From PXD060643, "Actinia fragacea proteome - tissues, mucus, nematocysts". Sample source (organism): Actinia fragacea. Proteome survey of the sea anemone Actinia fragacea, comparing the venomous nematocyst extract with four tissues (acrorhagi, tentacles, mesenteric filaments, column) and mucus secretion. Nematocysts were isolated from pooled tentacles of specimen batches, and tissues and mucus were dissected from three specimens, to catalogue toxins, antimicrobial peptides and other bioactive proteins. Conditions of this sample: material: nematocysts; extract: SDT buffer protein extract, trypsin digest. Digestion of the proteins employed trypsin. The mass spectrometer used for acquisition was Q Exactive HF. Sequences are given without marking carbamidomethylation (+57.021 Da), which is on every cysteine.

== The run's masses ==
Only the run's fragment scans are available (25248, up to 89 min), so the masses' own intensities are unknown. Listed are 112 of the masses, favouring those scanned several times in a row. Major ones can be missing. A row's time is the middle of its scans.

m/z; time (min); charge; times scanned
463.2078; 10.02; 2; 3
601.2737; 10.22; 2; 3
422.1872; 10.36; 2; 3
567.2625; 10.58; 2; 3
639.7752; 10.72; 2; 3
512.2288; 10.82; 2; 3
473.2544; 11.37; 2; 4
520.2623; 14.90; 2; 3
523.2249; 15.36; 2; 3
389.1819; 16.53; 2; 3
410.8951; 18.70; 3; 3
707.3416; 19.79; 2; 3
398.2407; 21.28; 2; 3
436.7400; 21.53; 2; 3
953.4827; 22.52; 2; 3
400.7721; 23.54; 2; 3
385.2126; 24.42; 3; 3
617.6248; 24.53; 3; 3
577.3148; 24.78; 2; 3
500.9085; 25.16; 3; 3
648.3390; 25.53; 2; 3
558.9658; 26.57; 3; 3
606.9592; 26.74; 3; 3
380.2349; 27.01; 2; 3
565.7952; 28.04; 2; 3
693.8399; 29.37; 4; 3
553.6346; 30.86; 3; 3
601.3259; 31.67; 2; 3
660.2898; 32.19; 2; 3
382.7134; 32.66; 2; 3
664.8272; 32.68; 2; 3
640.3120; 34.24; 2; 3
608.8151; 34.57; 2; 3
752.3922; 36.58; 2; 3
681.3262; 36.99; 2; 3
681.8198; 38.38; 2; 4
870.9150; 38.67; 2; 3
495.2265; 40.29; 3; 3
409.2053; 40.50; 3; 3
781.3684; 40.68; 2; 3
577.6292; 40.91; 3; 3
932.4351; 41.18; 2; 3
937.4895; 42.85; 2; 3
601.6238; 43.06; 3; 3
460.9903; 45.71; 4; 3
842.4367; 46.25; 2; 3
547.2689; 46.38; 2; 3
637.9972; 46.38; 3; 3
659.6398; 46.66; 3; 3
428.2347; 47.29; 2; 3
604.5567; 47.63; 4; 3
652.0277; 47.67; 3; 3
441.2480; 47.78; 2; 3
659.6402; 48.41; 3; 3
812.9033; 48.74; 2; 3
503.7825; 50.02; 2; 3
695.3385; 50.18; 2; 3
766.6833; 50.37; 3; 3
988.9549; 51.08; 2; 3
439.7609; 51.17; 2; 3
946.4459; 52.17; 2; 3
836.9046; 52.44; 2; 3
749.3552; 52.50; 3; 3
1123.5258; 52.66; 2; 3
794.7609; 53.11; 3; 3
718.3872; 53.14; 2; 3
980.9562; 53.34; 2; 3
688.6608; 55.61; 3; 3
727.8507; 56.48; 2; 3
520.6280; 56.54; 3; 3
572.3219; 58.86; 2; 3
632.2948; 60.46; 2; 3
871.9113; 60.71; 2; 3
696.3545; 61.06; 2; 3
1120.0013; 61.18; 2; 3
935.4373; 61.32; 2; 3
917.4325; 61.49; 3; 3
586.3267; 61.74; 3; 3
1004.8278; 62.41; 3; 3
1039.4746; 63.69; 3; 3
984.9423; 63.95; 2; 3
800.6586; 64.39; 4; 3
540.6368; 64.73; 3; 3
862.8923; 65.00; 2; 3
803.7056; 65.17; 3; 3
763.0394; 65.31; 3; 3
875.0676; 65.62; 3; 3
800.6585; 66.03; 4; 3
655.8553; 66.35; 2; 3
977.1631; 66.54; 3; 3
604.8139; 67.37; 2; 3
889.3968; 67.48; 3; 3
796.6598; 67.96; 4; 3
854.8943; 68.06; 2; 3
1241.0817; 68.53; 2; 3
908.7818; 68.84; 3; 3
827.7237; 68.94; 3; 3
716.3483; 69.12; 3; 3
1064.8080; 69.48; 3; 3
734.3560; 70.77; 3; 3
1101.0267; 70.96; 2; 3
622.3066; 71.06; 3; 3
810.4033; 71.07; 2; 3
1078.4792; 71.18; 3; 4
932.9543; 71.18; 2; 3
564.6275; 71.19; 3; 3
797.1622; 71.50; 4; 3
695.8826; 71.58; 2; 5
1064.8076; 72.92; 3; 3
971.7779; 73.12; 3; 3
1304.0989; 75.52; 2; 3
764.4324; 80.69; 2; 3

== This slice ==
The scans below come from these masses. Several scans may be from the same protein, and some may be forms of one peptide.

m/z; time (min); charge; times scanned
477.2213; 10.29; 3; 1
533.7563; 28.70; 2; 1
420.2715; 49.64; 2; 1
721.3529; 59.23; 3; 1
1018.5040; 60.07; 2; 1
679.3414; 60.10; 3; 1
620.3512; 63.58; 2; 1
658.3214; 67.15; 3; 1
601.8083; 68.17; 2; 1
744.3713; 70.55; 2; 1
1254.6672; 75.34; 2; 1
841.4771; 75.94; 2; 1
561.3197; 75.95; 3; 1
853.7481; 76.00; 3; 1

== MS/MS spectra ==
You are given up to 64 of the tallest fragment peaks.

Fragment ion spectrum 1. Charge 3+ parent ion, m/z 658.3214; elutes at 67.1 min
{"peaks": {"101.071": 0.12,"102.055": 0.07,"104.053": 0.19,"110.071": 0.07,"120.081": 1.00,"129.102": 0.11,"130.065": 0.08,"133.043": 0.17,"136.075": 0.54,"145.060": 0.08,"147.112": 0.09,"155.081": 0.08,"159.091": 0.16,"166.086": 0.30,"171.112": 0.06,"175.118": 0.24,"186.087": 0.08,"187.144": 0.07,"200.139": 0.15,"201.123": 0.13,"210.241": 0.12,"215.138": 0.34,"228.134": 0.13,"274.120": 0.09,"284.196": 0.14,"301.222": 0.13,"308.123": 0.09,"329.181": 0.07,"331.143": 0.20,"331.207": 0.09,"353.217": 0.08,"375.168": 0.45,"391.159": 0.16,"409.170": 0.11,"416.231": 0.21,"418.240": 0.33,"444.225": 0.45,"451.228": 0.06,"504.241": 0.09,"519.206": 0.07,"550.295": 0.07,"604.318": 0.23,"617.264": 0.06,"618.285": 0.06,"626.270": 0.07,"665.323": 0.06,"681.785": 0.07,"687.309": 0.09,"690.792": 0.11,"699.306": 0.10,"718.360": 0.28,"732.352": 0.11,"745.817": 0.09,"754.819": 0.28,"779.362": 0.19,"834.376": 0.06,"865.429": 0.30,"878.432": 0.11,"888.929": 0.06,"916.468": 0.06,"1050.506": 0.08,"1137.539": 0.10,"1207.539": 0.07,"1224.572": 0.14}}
What it could be:
#1 SGYTINISSGQFNWSGVR (0.99)
Fragment ions:
y_1 +R: 175.118
y_3 +GV: 331.207
y_4 +S: 418.240
y_5 +W: 604.318
y_6 +N: 718.360
y_7 +F: 865.429
y_9 +GQ: 1050.506
y_10 +S: 1137.539
y_11 +S: 1224.572
b_2 +SG: 145.060
b_3 +Y: 308.123
b_4 +T: 409.170
y_11-NH3: 1207.539
b_4-H2O: 391.159
b_5-H2O: 504.241
b_6-H2O: 618.285
b_7-NH3: 732.352
int(GQ): 186.087
int(TI-CO): 187.144
int(IN-CO): 200.139
int(IS): 201.123
int(TI): 215.138
int(IN): 228.134
int(WS): 274.120
int(TIN): 329.181
immonium Q: 101.071
immonium F: 120.081
immonium Y: 136.075
immonium W: 159.091

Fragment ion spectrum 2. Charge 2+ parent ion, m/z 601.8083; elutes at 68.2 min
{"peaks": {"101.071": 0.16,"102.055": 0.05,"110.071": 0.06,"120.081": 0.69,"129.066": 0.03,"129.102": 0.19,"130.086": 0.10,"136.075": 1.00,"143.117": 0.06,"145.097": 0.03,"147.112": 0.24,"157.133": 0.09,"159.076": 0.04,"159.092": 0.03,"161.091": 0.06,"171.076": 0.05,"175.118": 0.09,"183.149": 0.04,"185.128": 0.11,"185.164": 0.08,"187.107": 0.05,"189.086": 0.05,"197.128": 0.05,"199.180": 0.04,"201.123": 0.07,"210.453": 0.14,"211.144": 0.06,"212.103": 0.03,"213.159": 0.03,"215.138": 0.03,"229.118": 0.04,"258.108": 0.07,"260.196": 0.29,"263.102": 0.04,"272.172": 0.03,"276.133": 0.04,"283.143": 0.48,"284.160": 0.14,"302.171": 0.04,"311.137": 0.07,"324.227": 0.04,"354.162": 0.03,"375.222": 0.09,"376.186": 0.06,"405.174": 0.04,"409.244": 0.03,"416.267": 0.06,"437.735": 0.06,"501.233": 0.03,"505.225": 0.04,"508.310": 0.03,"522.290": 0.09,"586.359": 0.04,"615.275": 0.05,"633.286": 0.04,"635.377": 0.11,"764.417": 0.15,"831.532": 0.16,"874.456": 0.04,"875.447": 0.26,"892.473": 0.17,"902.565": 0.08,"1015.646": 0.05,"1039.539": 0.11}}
What it could be:
#1 YFQELFDLK (0.99)
Fragment ions:
y_1 +K: 147.112
y_2 +L: 260.196
y_3 +D: 375.222
y_4 +F: 522.290
y_5 +L: 635.377
y_6 +E: 764.417
y_7 +Q: 892.473
y_8 +F: 1039.539
b_2 +YF: 311.137
y_1-H2O: 129.102
y_1-NH3: 130.086
y_7-H2O: 874.456
y_7-NH3: 875.447
y_7-H2O 2+: 437.735
a_2: 283.143
int(DL-CO): 201.123
int(DL): 229.118
int(QE): 258.108
int(FD): 263.102
int(FQ): 276.133
int(LFD): 376.186
int(FQE): 405.174
int(ELFD): 505.225
immonium Q: 101.071
immonium E: 102.055
immonium F: 120.081
immonium Y: 136.075
Likely co-fragmented peptide: TSLAPLLVYVK [z=2] - b_2 189.086, b_3 302.171, y_3 409.244, y_4 508.310, y_7 831.532, y_8 902.565, y_9 1015.646

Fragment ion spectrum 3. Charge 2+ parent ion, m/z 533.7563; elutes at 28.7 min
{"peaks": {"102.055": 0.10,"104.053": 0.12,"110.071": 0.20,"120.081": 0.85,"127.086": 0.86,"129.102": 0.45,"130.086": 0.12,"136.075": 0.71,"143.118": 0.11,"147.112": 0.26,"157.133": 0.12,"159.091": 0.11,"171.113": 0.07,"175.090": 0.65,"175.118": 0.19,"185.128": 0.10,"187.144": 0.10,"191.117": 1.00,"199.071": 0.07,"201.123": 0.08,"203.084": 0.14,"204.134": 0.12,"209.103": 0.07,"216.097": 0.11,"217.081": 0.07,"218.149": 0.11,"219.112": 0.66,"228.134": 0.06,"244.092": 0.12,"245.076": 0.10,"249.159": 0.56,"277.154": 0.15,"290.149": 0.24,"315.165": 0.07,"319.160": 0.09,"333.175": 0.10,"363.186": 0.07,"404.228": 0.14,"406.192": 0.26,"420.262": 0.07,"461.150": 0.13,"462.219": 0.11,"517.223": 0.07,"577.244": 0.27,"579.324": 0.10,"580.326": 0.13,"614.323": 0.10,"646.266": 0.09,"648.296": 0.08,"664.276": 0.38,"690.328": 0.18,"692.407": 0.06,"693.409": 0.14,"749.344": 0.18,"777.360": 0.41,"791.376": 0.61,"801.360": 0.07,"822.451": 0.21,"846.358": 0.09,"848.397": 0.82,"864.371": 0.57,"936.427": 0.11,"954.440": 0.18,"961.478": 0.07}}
What it could be:
#1 AFALEESGDK (0.99)
Fragment ions:
y_1 +K: 147.112
y_3 +GD: 319.160
y_4 +S: 406.192
y_6 +EE: 664.276
y_7 +L: 777.360
y_8 +A: 848.397
b_2 +AF: 219.112
b_3 +A: 290.149
y_1-H2O: 129.102
y_1-NH3: 130.086
y_5-H2O: 517.223
y_6-H2O: 646.266
a_2: 191.117
immonium E: 102.055
immonium F: 120.081
Likely co-fragmented peptide: LYTIDEEGK [z=2] - y_2 204.134, b_2 277.154, y_3 333.175, y_4 462.219, y_5 577.244, y_6 690.328, y_7 791.376, y_8 954.440

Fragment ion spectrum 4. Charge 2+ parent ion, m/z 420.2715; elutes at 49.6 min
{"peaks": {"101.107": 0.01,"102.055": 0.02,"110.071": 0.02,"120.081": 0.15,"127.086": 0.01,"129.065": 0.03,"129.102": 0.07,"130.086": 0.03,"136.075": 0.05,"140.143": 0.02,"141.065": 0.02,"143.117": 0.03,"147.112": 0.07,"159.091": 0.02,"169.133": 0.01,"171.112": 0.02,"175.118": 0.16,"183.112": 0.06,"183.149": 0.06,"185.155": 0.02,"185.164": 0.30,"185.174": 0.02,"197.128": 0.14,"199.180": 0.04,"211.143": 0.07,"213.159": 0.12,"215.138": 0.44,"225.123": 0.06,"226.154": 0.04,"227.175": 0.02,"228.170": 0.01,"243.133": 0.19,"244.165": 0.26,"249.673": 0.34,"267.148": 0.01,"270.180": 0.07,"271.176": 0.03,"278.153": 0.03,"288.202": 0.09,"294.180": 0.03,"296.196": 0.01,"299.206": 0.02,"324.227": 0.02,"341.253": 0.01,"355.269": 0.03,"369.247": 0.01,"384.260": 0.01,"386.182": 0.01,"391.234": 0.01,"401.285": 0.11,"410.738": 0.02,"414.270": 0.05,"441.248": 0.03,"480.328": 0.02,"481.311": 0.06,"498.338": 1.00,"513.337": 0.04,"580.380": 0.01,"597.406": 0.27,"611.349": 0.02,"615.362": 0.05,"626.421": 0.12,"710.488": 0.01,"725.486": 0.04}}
What it could be:
#1 EIVPLLR (0.99)
Fragment ions:
y_1 +R: 175.118
y_2 +L: 288.202
y_3 +L: 401.285
y_4 +P: 498.338
y_4 2+: 249.673
y_5 +V: 597.406
y_5 2+: 299.206
y_6 +I: 710.488
b_2 +EI: 243.133
y_2-NH3: 271.176
y_3-NH3: 384.260
y_4-H2O: 480.328
y_4-NH3: 481.311
y_5-NH3: 580.380
b_2-H2O: 225.123
a_1: 102.055
a_2: 215.138
int(VP-CO): 169.133
int(PL-CO): 183.149
int(VP): 197.128
int(LL-CO): 199.180
int(PL): 211.143
int(LL): 227.175
int(PLL): 324.227
Likely co-fragmented peptide: IVLVGLPK [z=2] - y_1 147.112, b_2 213.159, y_2 244.165, y_4 414.270, y_5 513.337, y_6 626.421, y_7 725.486

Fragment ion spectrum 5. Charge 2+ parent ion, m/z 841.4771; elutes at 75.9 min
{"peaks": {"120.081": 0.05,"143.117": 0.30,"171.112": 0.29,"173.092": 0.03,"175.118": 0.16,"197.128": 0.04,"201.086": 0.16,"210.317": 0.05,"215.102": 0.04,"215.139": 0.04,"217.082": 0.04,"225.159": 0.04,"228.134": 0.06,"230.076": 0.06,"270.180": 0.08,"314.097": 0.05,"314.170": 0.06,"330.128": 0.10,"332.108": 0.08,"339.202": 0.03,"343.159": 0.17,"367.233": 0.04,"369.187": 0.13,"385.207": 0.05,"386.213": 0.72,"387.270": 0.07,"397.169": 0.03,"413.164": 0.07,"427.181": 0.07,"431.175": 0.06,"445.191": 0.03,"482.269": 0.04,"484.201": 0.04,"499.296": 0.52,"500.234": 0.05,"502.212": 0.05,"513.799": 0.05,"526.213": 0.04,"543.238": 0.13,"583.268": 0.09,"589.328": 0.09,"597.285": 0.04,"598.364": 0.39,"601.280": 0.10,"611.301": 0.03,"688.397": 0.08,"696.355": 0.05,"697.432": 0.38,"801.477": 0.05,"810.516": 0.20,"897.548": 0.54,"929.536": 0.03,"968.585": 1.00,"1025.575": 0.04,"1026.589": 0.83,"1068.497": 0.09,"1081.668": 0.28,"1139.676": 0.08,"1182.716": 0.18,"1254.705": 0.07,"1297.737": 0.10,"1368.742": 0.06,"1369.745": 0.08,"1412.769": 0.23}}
What it could be:
#1 GIVDDTIASLVVLPNR (0.99)
Fragment ions:
y_1 +R: 175.118
y_3 +PN: 386.213
y_4 +L: 499.296
y_5 +V: 598.364
y_6 +V: 697.432
y_7 +L: 810.516
y_8 +S: 897.548
y_9 +A: 968.585
y_10 +I: 1081.668
y_11 +T: 1182.716
y_12 +D: 1297.737
y_13 +D: 1412.769
b_2 +GI: 171.112
b_3 +V: 270.180
b_4 +D: 385.207
b_5 +D: 500.234
b_6 +T: 601.280
y_3-NH3: 369.187
y_4-NH3: 482.269
b_6-H2O: 583.268
b_7-H2O: 696.355
a_2: 143.117
int(TI-H2O): 197.128
int(VD): 215.102
int(TI): 215.139
int(DT): 217.082
int(DDT-H2O): 314.097
int(VDD): 330.128
int(DDT): 332.108
int(VDDT): 431.175
int(DDTI): 445.191

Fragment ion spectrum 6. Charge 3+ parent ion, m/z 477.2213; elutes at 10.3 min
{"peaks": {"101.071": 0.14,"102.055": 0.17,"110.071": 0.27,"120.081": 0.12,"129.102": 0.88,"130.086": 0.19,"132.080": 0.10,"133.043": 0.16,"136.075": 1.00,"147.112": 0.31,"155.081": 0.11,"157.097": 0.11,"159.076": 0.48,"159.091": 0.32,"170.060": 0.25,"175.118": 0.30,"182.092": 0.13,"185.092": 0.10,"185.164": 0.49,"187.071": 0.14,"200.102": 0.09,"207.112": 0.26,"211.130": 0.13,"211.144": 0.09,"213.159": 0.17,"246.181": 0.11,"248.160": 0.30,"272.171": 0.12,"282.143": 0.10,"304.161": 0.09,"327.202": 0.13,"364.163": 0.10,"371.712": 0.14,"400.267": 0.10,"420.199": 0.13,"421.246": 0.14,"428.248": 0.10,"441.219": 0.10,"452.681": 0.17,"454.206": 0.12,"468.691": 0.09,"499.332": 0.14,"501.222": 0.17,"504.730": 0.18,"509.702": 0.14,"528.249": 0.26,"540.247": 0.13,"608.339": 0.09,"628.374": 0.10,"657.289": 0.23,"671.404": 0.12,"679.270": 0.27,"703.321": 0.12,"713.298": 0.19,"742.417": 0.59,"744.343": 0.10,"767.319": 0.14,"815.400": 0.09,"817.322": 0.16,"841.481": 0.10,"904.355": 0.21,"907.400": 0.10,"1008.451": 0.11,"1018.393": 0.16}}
What it could be:
#1 QAVINSCESHER (0.99)
Fragment ions:
y_1 +R: 175.118
y_2 +E: 304.161
y_3 +H: 441.219
y_4 +S: 528.249
y_5 +E: 657.289
y_6 +C: 817.322
y_7 +S: 904.355
y_7 2+: 452.681
y_8 +N: 1018.393
y_8 2+: 509.702
b_2 +QA: 200.102
b_2-H2O: 182.092
b_3-NH3: 282.143
a_1: 101.071
int(VIN): 327.202
immonium E: 102.055
immonium H: 110.071
immonium C(cam): 133.043
Likely co-fragmented peptide: DAYATYDKHGCK [z=3] - y_1 147.112, b_2 187.071, y_3 364.163, y_4 501.222, y_6 744.343, y_7 907.400, y_8 1008.451

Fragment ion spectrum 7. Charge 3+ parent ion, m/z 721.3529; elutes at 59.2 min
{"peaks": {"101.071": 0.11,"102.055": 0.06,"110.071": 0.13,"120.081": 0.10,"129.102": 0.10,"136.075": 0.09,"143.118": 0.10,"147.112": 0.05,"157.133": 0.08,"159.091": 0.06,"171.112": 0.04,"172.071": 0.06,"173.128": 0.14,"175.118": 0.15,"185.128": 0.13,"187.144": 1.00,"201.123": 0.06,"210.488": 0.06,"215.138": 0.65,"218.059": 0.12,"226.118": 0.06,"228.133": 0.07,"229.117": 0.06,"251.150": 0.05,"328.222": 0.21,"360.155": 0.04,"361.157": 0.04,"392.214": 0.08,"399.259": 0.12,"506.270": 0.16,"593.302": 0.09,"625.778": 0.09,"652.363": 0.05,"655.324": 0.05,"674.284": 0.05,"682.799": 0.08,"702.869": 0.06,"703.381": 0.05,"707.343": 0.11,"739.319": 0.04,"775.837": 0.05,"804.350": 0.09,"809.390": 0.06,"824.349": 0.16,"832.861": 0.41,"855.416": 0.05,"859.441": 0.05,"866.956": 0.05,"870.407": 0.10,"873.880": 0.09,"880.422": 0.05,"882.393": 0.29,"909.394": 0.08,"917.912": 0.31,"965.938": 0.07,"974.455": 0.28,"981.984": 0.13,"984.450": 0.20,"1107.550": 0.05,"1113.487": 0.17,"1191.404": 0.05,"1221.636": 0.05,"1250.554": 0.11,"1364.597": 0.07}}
What it could be:
#1 TLLAVGGWNHENYNSPFSR (0.99)
Fragment ions:
y_1 +R: 175.118
y_4 +PFS: 506.270
y_5 +S: 593.302
y_6 +N: 707.343
y_7 +Y: 870.407
y_8 +N: 984.450
y_9 +E: 1113.487
y_10 +H: 1250.554
y_10 2+: 625.778
y_11 +N: 1364.597
y_11 2+: 682.799
y_12 2+ +W: 775.837
y_13 2+ +G: 804.350
y_14 2+ +G: 832.861
y_15 2+ +V: 882.393
y_16 2+ +A: 917.912
y_17 2+ +L: 974.455
b_2 +TL: 215.138
b_3 +L: 328.222
b_4 +A: 399.259
y_11-NH3 2+: 674.284
y_14-NH3 2+: 824.349
y_15-NH3 2+: 873.880
y_16-NH3 2+: 909.394
y_17-NH3 2+: 965.938
a_2: 187.144
int(AV-CO): 143.118
int(LA-CO): 157.133
int(AV): 171.112
int(LA): 185.128
int(AVG): 228.133
immonium E: 102.055
immonium H: 110.071
immonium F: 120.081
immonium Y: 136.075
immonium W: 159.091

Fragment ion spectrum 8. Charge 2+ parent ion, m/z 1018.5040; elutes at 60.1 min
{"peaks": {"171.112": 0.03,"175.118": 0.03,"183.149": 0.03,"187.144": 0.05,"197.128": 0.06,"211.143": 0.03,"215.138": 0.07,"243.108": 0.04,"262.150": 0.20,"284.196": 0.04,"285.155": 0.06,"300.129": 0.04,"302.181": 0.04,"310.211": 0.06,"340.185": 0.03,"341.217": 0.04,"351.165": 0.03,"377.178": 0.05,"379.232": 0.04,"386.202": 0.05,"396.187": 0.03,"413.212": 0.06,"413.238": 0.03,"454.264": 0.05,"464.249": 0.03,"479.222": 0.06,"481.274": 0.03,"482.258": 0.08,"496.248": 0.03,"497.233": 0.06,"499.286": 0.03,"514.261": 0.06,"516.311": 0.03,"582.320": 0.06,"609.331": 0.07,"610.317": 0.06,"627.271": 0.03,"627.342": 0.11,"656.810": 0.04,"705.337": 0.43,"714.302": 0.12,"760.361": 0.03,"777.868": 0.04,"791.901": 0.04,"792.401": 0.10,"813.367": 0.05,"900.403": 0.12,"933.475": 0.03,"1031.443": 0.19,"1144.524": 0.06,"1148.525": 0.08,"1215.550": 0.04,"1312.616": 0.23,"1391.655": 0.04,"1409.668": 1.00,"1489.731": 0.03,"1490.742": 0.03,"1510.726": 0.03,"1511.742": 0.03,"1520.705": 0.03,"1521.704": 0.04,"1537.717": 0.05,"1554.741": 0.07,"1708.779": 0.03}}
What it could be:
#1 ITLGNQPPAIMSVSSYDSR (0.90)
Fragment ions:
y_1 +R: 175.118
y_2 +S: 262.150
y_3 +D: 377.178
y_5 +SY: 627.271
y_6 +S: 714.302
y_7 +V: 813.367
y_8 +S: 900.403
y_9 +M: 1031.443
y_10 +I: 1144.524
y_11 +A: 1215.550
y_12 +P: 1312.616
y_12 2+: 656.810
y_13 +P: 1409.668
y_13 2+: 705.337
y_14 +Q: 1537.717
y_16 +GN: 1708.779
b_2 +IT: 215.138
b_5 +LGN: 499.286
b_6 +Q: 627.342
y_13-H2O: 1391.655
y_14-NH3: 1520.705
y_14-H2O 2+: 760.361
b_2-H2O: 197.128
b_3-H2O: 310.211
b_5-H2O: 481.274
b_5-NH3: 482.258
b_6-H2O: 609.331
b_6-NH3: 610.317
a_2: 187.144
int(LG): 171.112
int(NQ): 243.108
int(LGN): 285.155
int(GNQ): 300.129
int(PPAI): 379.232
int(TLGN): 386.202
int(LGNQ): 413.212
y_14-NH3 13C: 1521.704

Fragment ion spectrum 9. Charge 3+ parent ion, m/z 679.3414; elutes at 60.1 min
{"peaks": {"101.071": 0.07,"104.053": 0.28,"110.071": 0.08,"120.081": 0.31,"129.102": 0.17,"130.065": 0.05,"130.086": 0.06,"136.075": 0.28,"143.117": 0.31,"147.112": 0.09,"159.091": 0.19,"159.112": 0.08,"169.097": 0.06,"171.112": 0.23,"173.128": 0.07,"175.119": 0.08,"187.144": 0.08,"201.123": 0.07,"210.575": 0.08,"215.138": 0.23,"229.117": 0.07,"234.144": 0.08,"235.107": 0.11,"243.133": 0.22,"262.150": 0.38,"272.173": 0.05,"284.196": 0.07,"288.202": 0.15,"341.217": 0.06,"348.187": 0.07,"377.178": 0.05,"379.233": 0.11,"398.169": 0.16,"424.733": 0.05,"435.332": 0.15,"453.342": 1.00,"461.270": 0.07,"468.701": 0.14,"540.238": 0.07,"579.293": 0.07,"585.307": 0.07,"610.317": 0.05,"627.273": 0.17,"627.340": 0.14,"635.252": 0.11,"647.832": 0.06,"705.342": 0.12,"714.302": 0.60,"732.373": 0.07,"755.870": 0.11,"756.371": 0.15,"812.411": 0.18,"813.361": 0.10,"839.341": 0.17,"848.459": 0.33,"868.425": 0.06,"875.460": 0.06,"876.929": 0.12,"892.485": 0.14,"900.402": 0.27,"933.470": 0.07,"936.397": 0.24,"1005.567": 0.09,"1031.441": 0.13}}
Same neutral mass as scan 8, in a different charge state and at about the same time. Recurring here: scan 8's y_1, y_2, y_3, y_5, y_6, y_8, y_9 and y_13 2+.
What it could be:
#1 ITLGNQPPAIMSVSSYDSR (0.99)
Fragment ions:
y_1 +R: 175.119
y_2 +S: 262.150
y_3 +D: 377.178
y_4 +Y: 540.238
y_5 +S: 627.273
y_6 +S: 714.302
y_8 +SV: 900.402
y_9 +M: 1031.441
y_13 2+: 705.342
b_2 +IT: 215.138
b_6: 627.340
b_9 +PPA: 892.485
b_10 +I: 1005.567
b_6-NH3: 610.317
b_9-NH3: 875.460
a_2: 187.144
int(PPAI): 379.233
immonium Q: 101.071
immonium M: 104.053
immonium Y: 136.075

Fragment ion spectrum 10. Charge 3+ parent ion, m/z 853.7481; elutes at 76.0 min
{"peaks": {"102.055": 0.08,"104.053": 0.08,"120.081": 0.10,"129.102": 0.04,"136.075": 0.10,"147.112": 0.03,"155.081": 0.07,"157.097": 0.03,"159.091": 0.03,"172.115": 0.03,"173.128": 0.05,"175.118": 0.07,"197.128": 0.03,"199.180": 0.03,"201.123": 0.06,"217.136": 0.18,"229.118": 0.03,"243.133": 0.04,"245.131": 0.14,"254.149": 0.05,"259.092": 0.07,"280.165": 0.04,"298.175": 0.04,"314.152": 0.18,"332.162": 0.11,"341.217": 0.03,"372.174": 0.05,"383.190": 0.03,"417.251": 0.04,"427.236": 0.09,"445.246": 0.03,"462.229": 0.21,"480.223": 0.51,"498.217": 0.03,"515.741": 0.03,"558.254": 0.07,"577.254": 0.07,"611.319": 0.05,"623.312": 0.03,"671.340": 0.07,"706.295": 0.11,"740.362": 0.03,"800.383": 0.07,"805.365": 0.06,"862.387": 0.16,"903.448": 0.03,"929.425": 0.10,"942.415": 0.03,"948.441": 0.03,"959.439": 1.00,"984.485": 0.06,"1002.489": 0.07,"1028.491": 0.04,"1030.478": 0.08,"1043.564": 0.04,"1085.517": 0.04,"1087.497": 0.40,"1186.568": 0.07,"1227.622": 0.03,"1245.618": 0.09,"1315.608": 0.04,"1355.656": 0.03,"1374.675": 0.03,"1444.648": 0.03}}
What it could be:
#1 MLSLPSLMEIEEIGGPGVEDGTER (0.99)
Fragment ions:
y_1 +R: 175.118
y_4 +GTE: 462.229
y_5 +D: 577.254
y_6 +E: 706.295
y_7 +V: 805.365
y_8 +G: 862.387
y_9 +P: 959.439
y_9 2+: 480.223
y_12 +IGG: 1186.568
y_13 +E: 1315.608
y_14 +E: 1444.648
b_2 +ML: 245.131
b_3 +S: 332.162
b_4 +L: 445.246
b_9: 1002.489
y_9-NH3: 942.415
b_3-H2O: 314.152
b_4-H2O: 427.236
b_6-H2O: 611.319
b_9-H2O: 984.485
b_12-H2O: 1355.656
a_2: 217.136
a_4: 417.251
int(GV-CO): 129.102
int(GP): 155.081
int(GV): 157.097
int(LS-CO): 173.128
int(LS): 201.123
int(VE): 229.118
int(EI): 243.133
int(PGV): 254.149
int(EE): 259.092
int(SLP-H2O): 280.165
int(SLP): 298.175
int(EIE): 372.174
int(PGVE): 383.190
int(PGVED): 498.217
int(PSLME): 558.254
int(PSLMEI): 671.340
immonium E: 102.055
immonium M: 104.053

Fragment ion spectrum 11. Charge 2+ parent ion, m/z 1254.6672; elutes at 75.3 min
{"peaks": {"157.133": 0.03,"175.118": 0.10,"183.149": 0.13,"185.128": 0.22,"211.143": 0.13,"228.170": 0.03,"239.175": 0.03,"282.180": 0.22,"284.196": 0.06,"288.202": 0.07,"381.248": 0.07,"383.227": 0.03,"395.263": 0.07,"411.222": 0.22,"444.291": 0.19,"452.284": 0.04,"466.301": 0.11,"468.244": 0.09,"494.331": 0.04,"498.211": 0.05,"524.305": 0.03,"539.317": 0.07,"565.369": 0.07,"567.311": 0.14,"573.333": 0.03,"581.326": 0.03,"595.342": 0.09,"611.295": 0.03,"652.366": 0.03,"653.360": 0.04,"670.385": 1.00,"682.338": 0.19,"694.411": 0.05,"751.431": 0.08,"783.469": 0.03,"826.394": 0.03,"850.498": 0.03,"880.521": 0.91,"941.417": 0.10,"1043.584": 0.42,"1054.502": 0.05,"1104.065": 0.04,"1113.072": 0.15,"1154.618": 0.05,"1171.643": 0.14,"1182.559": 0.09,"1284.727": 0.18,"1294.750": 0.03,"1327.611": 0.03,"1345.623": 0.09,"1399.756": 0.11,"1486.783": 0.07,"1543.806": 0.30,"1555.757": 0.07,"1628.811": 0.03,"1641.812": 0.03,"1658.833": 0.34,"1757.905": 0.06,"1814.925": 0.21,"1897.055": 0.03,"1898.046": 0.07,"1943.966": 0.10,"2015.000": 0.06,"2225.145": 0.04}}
What it could be:
#1 IAVPLAEGVDGSDLQYPIPEGVLR (0.99)
Fragment ions:
y_1 +R: 175.118
y_2 +L: 288.202
y_4 +GV: 444.291
y_5 +E: 573.333
y_6 +P: 670.385
y_7 +I: 783.469
y_8 +P: 880.521
y_9 +Y: 1043.584
y_10 +Q: 1171.643
y_11 +L: 1284.727
y_12 +D: 1399.756
y_13 +S: 1486.783
y_14 +G: 1543.806
y_15 +D: 1658.833
y_16 +V: 1757.905
y_17 +G: 1814.925
y_18 +E: 1943.966
y_19 +A: 2015.000
y_21 +PL: 2225.145
y_21 2+: 1113.072
b_2 +IA: 185.128
b_3 +V: 284.196
b_4 +P: 381.248
b_5 +L: 494.331
b_6 +A: 565.369
b_7 +E: 694.411
b_8 +G: 751.431
b_9 +V: 850.498
b_16: 1628.811
y_6-NH3: 653.360
y_10-NH3: 1154.618
y_15-NH3: 1641.812
y_21-H2O 2+: 1104.065
a_2: 157.133
int(PL-CO): 183.149
int(PL): 211.143
int(PLA): 282.180
int(PLAE): 411.222
int(PLAEG): 468.244
int(PLAEGV): 567.311

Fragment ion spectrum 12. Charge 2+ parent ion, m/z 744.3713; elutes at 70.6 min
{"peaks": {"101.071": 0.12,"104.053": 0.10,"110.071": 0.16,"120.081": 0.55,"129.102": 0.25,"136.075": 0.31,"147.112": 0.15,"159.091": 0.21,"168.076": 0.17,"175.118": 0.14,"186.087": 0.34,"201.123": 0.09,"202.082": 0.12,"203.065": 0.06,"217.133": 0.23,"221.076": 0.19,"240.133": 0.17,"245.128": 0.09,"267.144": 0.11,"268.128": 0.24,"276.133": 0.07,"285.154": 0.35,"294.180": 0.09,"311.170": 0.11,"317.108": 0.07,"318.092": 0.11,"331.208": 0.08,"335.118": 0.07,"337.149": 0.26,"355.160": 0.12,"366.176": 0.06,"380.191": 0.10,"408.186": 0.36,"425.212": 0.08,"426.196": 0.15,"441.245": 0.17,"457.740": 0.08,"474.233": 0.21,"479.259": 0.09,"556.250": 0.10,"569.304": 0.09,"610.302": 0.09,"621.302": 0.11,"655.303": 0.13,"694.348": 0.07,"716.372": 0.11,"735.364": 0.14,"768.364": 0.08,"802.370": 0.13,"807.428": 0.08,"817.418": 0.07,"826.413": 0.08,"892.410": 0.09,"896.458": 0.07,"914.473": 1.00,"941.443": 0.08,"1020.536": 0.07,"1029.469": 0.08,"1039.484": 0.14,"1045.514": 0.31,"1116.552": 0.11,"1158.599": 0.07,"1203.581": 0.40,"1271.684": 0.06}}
What it could be:
#1 QGVSAMPTFQFFK (0.99)
Fragment ions:
y_1 +K: 147.112
y_2 +F: 294.180
y_3 +F: 441.245
y_4 +Q: 569.304
y_5 +F: 716.372
y_6 +T: 817.418
y_7 +P: 914.473
y_7 2+: 457.740
y_8 +M: 1045.514
y_9 +A: 1116.552
y_10 +S: 1203.581
b_2 +QG: 186.087
b_3 +V: 285.154
y_1-H2O: 129.102
y_7-H2O: 896.458
b_2-H2O: 168.076
b_3-H2O: 267.144
b_3-NH3: 268.128
b_4-NH3: 355.160
b_5-H2O: 425.212
b_5-NH3: 426.196
b_6-H2O: 556.250
b_10-H2O: 1029.469
a_1: 101.071
parent-H2O 2+: 735.364
int(FQ): 276.133
int(PTFQ): 474.233
int(PTFQF): 621.302
int(PTFQFF): 768.364
immonium M: 104.053
immonium F: 120.081

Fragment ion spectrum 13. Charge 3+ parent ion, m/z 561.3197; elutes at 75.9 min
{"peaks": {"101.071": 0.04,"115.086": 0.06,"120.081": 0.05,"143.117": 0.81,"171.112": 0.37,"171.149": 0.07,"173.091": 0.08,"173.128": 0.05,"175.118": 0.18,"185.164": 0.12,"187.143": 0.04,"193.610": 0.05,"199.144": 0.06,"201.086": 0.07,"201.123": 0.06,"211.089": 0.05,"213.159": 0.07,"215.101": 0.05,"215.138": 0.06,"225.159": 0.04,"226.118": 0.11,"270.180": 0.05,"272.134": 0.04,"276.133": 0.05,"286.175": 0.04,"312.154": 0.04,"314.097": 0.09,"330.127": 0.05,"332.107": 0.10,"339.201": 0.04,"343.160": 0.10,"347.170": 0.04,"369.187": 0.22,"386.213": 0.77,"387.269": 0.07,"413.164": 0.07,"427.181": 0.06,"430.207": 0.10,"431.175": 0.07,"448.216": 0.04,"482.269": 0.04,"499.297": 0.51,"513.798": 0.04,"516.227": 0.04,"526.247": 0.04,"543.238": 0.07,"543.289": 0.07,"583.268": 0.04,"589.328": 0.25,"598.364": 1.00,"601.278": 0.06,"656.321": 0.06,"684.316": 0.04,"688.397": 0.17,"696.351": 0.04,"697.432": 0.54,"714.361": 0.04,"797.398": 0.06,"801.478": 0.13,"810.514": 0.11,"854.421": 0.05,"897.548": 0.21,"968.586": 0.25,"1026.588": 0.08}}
The same neutral mass as scan 5, in a different charge state and at about the same time. The peaks in common include scan 5's y_1, y_3, y_4, y_5, y_6, y_7, y_8 and y_9.
What it could be:
#1 GIVDDTIASLVVLPNR (0.99)
Fragment ions:
y_1 +R: 175.118
y_3 +PN: 386.213
y_3 2+: 193.610
y_4 +L: 499.297
y_5 +V: 598.364
y_6 +V: 697.432
y_7 +L: 810.514
y_8 +S: 897.548
y_9 +A: 968.586
b_2 +GI: 171.112
b_3 +V: 270.180
b_6 +DDT: 601.278
b_7 +I: 714.361
y_2-NH3: 272.134
y_3-NH3: 369.187
y_4-NH3: 482.269
b_6-H2O: 583.268
b_7-H2O: 696.351
b_9-H2O: 854.421
a_2: 143.117
int(VV-CO): 171.149
int(SL-CO): 173.128
int(IV-CO): 185.164
int(TI-CO): 187.143
int(VV): 199.144
int(SL): 201.123
int(IV): 213.159
int(VD): 215.101
int(TI): 215.138
int(TIA): 286.175
int(DDT-H2O): 314.097
int(VDD): 330.127
int(DDT): 332.107
int(VDDT): 431.175

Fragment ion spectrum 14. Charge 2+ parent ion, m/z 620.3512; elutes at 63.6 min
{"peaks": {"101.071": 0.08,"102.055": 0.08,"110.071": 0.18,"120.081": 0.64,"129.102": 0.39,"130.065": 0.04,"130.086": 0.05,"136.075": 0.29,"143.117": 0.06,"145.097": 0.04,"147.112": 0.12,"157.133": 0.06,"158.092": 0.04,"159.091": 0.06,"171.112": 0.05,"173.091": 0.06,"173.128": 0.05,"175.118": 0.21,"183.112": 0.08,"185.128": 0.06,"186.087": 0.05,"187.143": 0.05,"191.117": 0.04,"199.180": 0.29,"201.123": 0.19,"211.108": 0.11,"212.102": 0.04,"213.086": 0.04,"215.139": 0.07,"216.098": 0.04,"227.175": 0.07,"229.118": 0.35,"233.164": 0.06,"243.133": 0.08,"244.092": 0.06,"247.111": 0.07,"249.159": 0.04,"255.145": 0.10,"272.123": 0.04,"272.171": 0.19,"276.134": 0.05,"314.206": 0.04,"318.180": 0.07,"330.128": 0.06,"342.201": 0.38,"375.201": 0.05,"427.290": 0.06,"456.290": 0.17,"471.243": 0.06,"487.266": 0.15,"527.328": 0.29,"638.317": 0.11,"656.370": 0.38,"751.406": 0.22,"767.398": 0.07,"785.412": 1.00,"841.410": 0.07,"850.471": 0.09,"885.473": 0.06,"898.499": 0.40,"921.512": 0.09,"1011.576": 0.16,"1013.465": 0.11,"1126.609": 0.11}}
What it could be:
#1 LDLIEEAIAPR (0.99)
Fragment ions:
y_1 +R: 175.118
y_2 +P: 272.171
y_4 +IA: 456.290
y_5 +A: 527.328
y_6 +E: 656.370
y_7 +E: 785.412
y_8 +I: 898.499
y_9 +L: 1011.576
y_10 +D: 1126.609
b_2 +LD: 229.118
b_3 +L: 342.201
y_1-NH3: 158.092
y_2-NH3: 255.145
y_7-H2O: 767.398
b_2-H2O: 211.108
a_2: 201.123
a_3: 314.206
int(AI-CO): 157.133
int(AI): 185.128
int(LI-CO): 199.180
int(IE-CO): 215.139
int(LI): 227.175
int(IE): 243.133
int(EEA): 330.128
int(DLIE): 471.243
immonium E: 102.055

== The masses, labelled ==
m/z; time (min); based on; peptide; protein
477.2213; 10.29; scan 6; QAVINSCESHER; Uncharacterized protein LOC116290940 isoform X2 (A0A6P8HMQ2)
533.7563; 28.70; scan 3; AFALEESGDK; Extended synaptotagmin-2-like (A0A6P8IFY4)
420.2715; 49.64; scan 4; EIVPLLR; Uncharacterized protein LOC116290940 isoform X2 (A0A6P8HMQ2)
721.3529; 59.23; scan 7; TLLAVGGWNHENYNSPFSR; Acidic mammalian chitinase-like (A0A6P8J1N3)
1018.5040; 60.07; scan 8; ITLGNQPPAIMSVSSYDSR; Extended synaptotagmin-2-like (A0A6P8IFY4)
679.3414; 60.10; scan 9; ITLGNQPPAIMSVSSYDSR; Extended synaptotagmin-2-like (A0A6P8IFY4)
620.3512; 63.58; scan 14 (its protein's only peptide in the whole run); LDLIEEAIAPR; Ras-related protein Rab-24-like (A0A6P8HXA4) (rests on one peptide)
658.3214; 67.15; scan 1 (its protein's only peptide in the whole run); SGYTINISSGQFNWSGVR; Uncharacterized protein LOC116297774 (A0A6P8I9T8) (rests on one peptide)
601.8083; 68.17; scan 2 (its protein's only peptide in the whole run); YFQELFDLK; Uncharacterized protein LOC116294901 (A0A6P8HSS3) (rests on one peptide)
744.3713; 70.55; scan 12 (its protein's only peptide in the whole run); QGVSAMPTFQFFK; Thioredoxin-like protein 1 (A0A6P8ING2) (rests on one peptide)
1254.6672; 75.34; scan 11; IAVPLAEGVDGSDLQYPIPEGVLR; Extended synaptotagmin-2-like (A0A6P8IFY4)
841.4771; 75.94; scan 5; GIVDDTIASLVVLPNR; Extended synaptotagmin-2-like (A0A6P8IFY4)
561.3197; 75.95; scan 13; GIVDDTIASLVVLPNR; Extended synaptotagmin-2-like (A0A6P8IFY4)
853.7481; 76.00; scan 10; MLSLPSLMEIEEIGGPGVEDGTER; Extended synaptotagmin-2-like (A0A6P8IFY4)

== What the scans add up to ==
- Scans 3, 5, 8, 9, 10, 11 and 13: 5 peptides of Extended synaptotagmin-2-like (LOC116300826, A0A6P8IFY4, Actinia tenebrosa). These scans cover residues 929-947, 1036-1075, 1308-1317 and 1328-1351 of its 1528 residues.
- Scans 4 and 6: 2 peptides of Uncharacterized protein LOC116290940 isoform X2 (LOC116290940, A0A6P8HMQ2, Actinia tenebrosa). These scans cover residues 277-288 and 744-750 of its 1763 residues.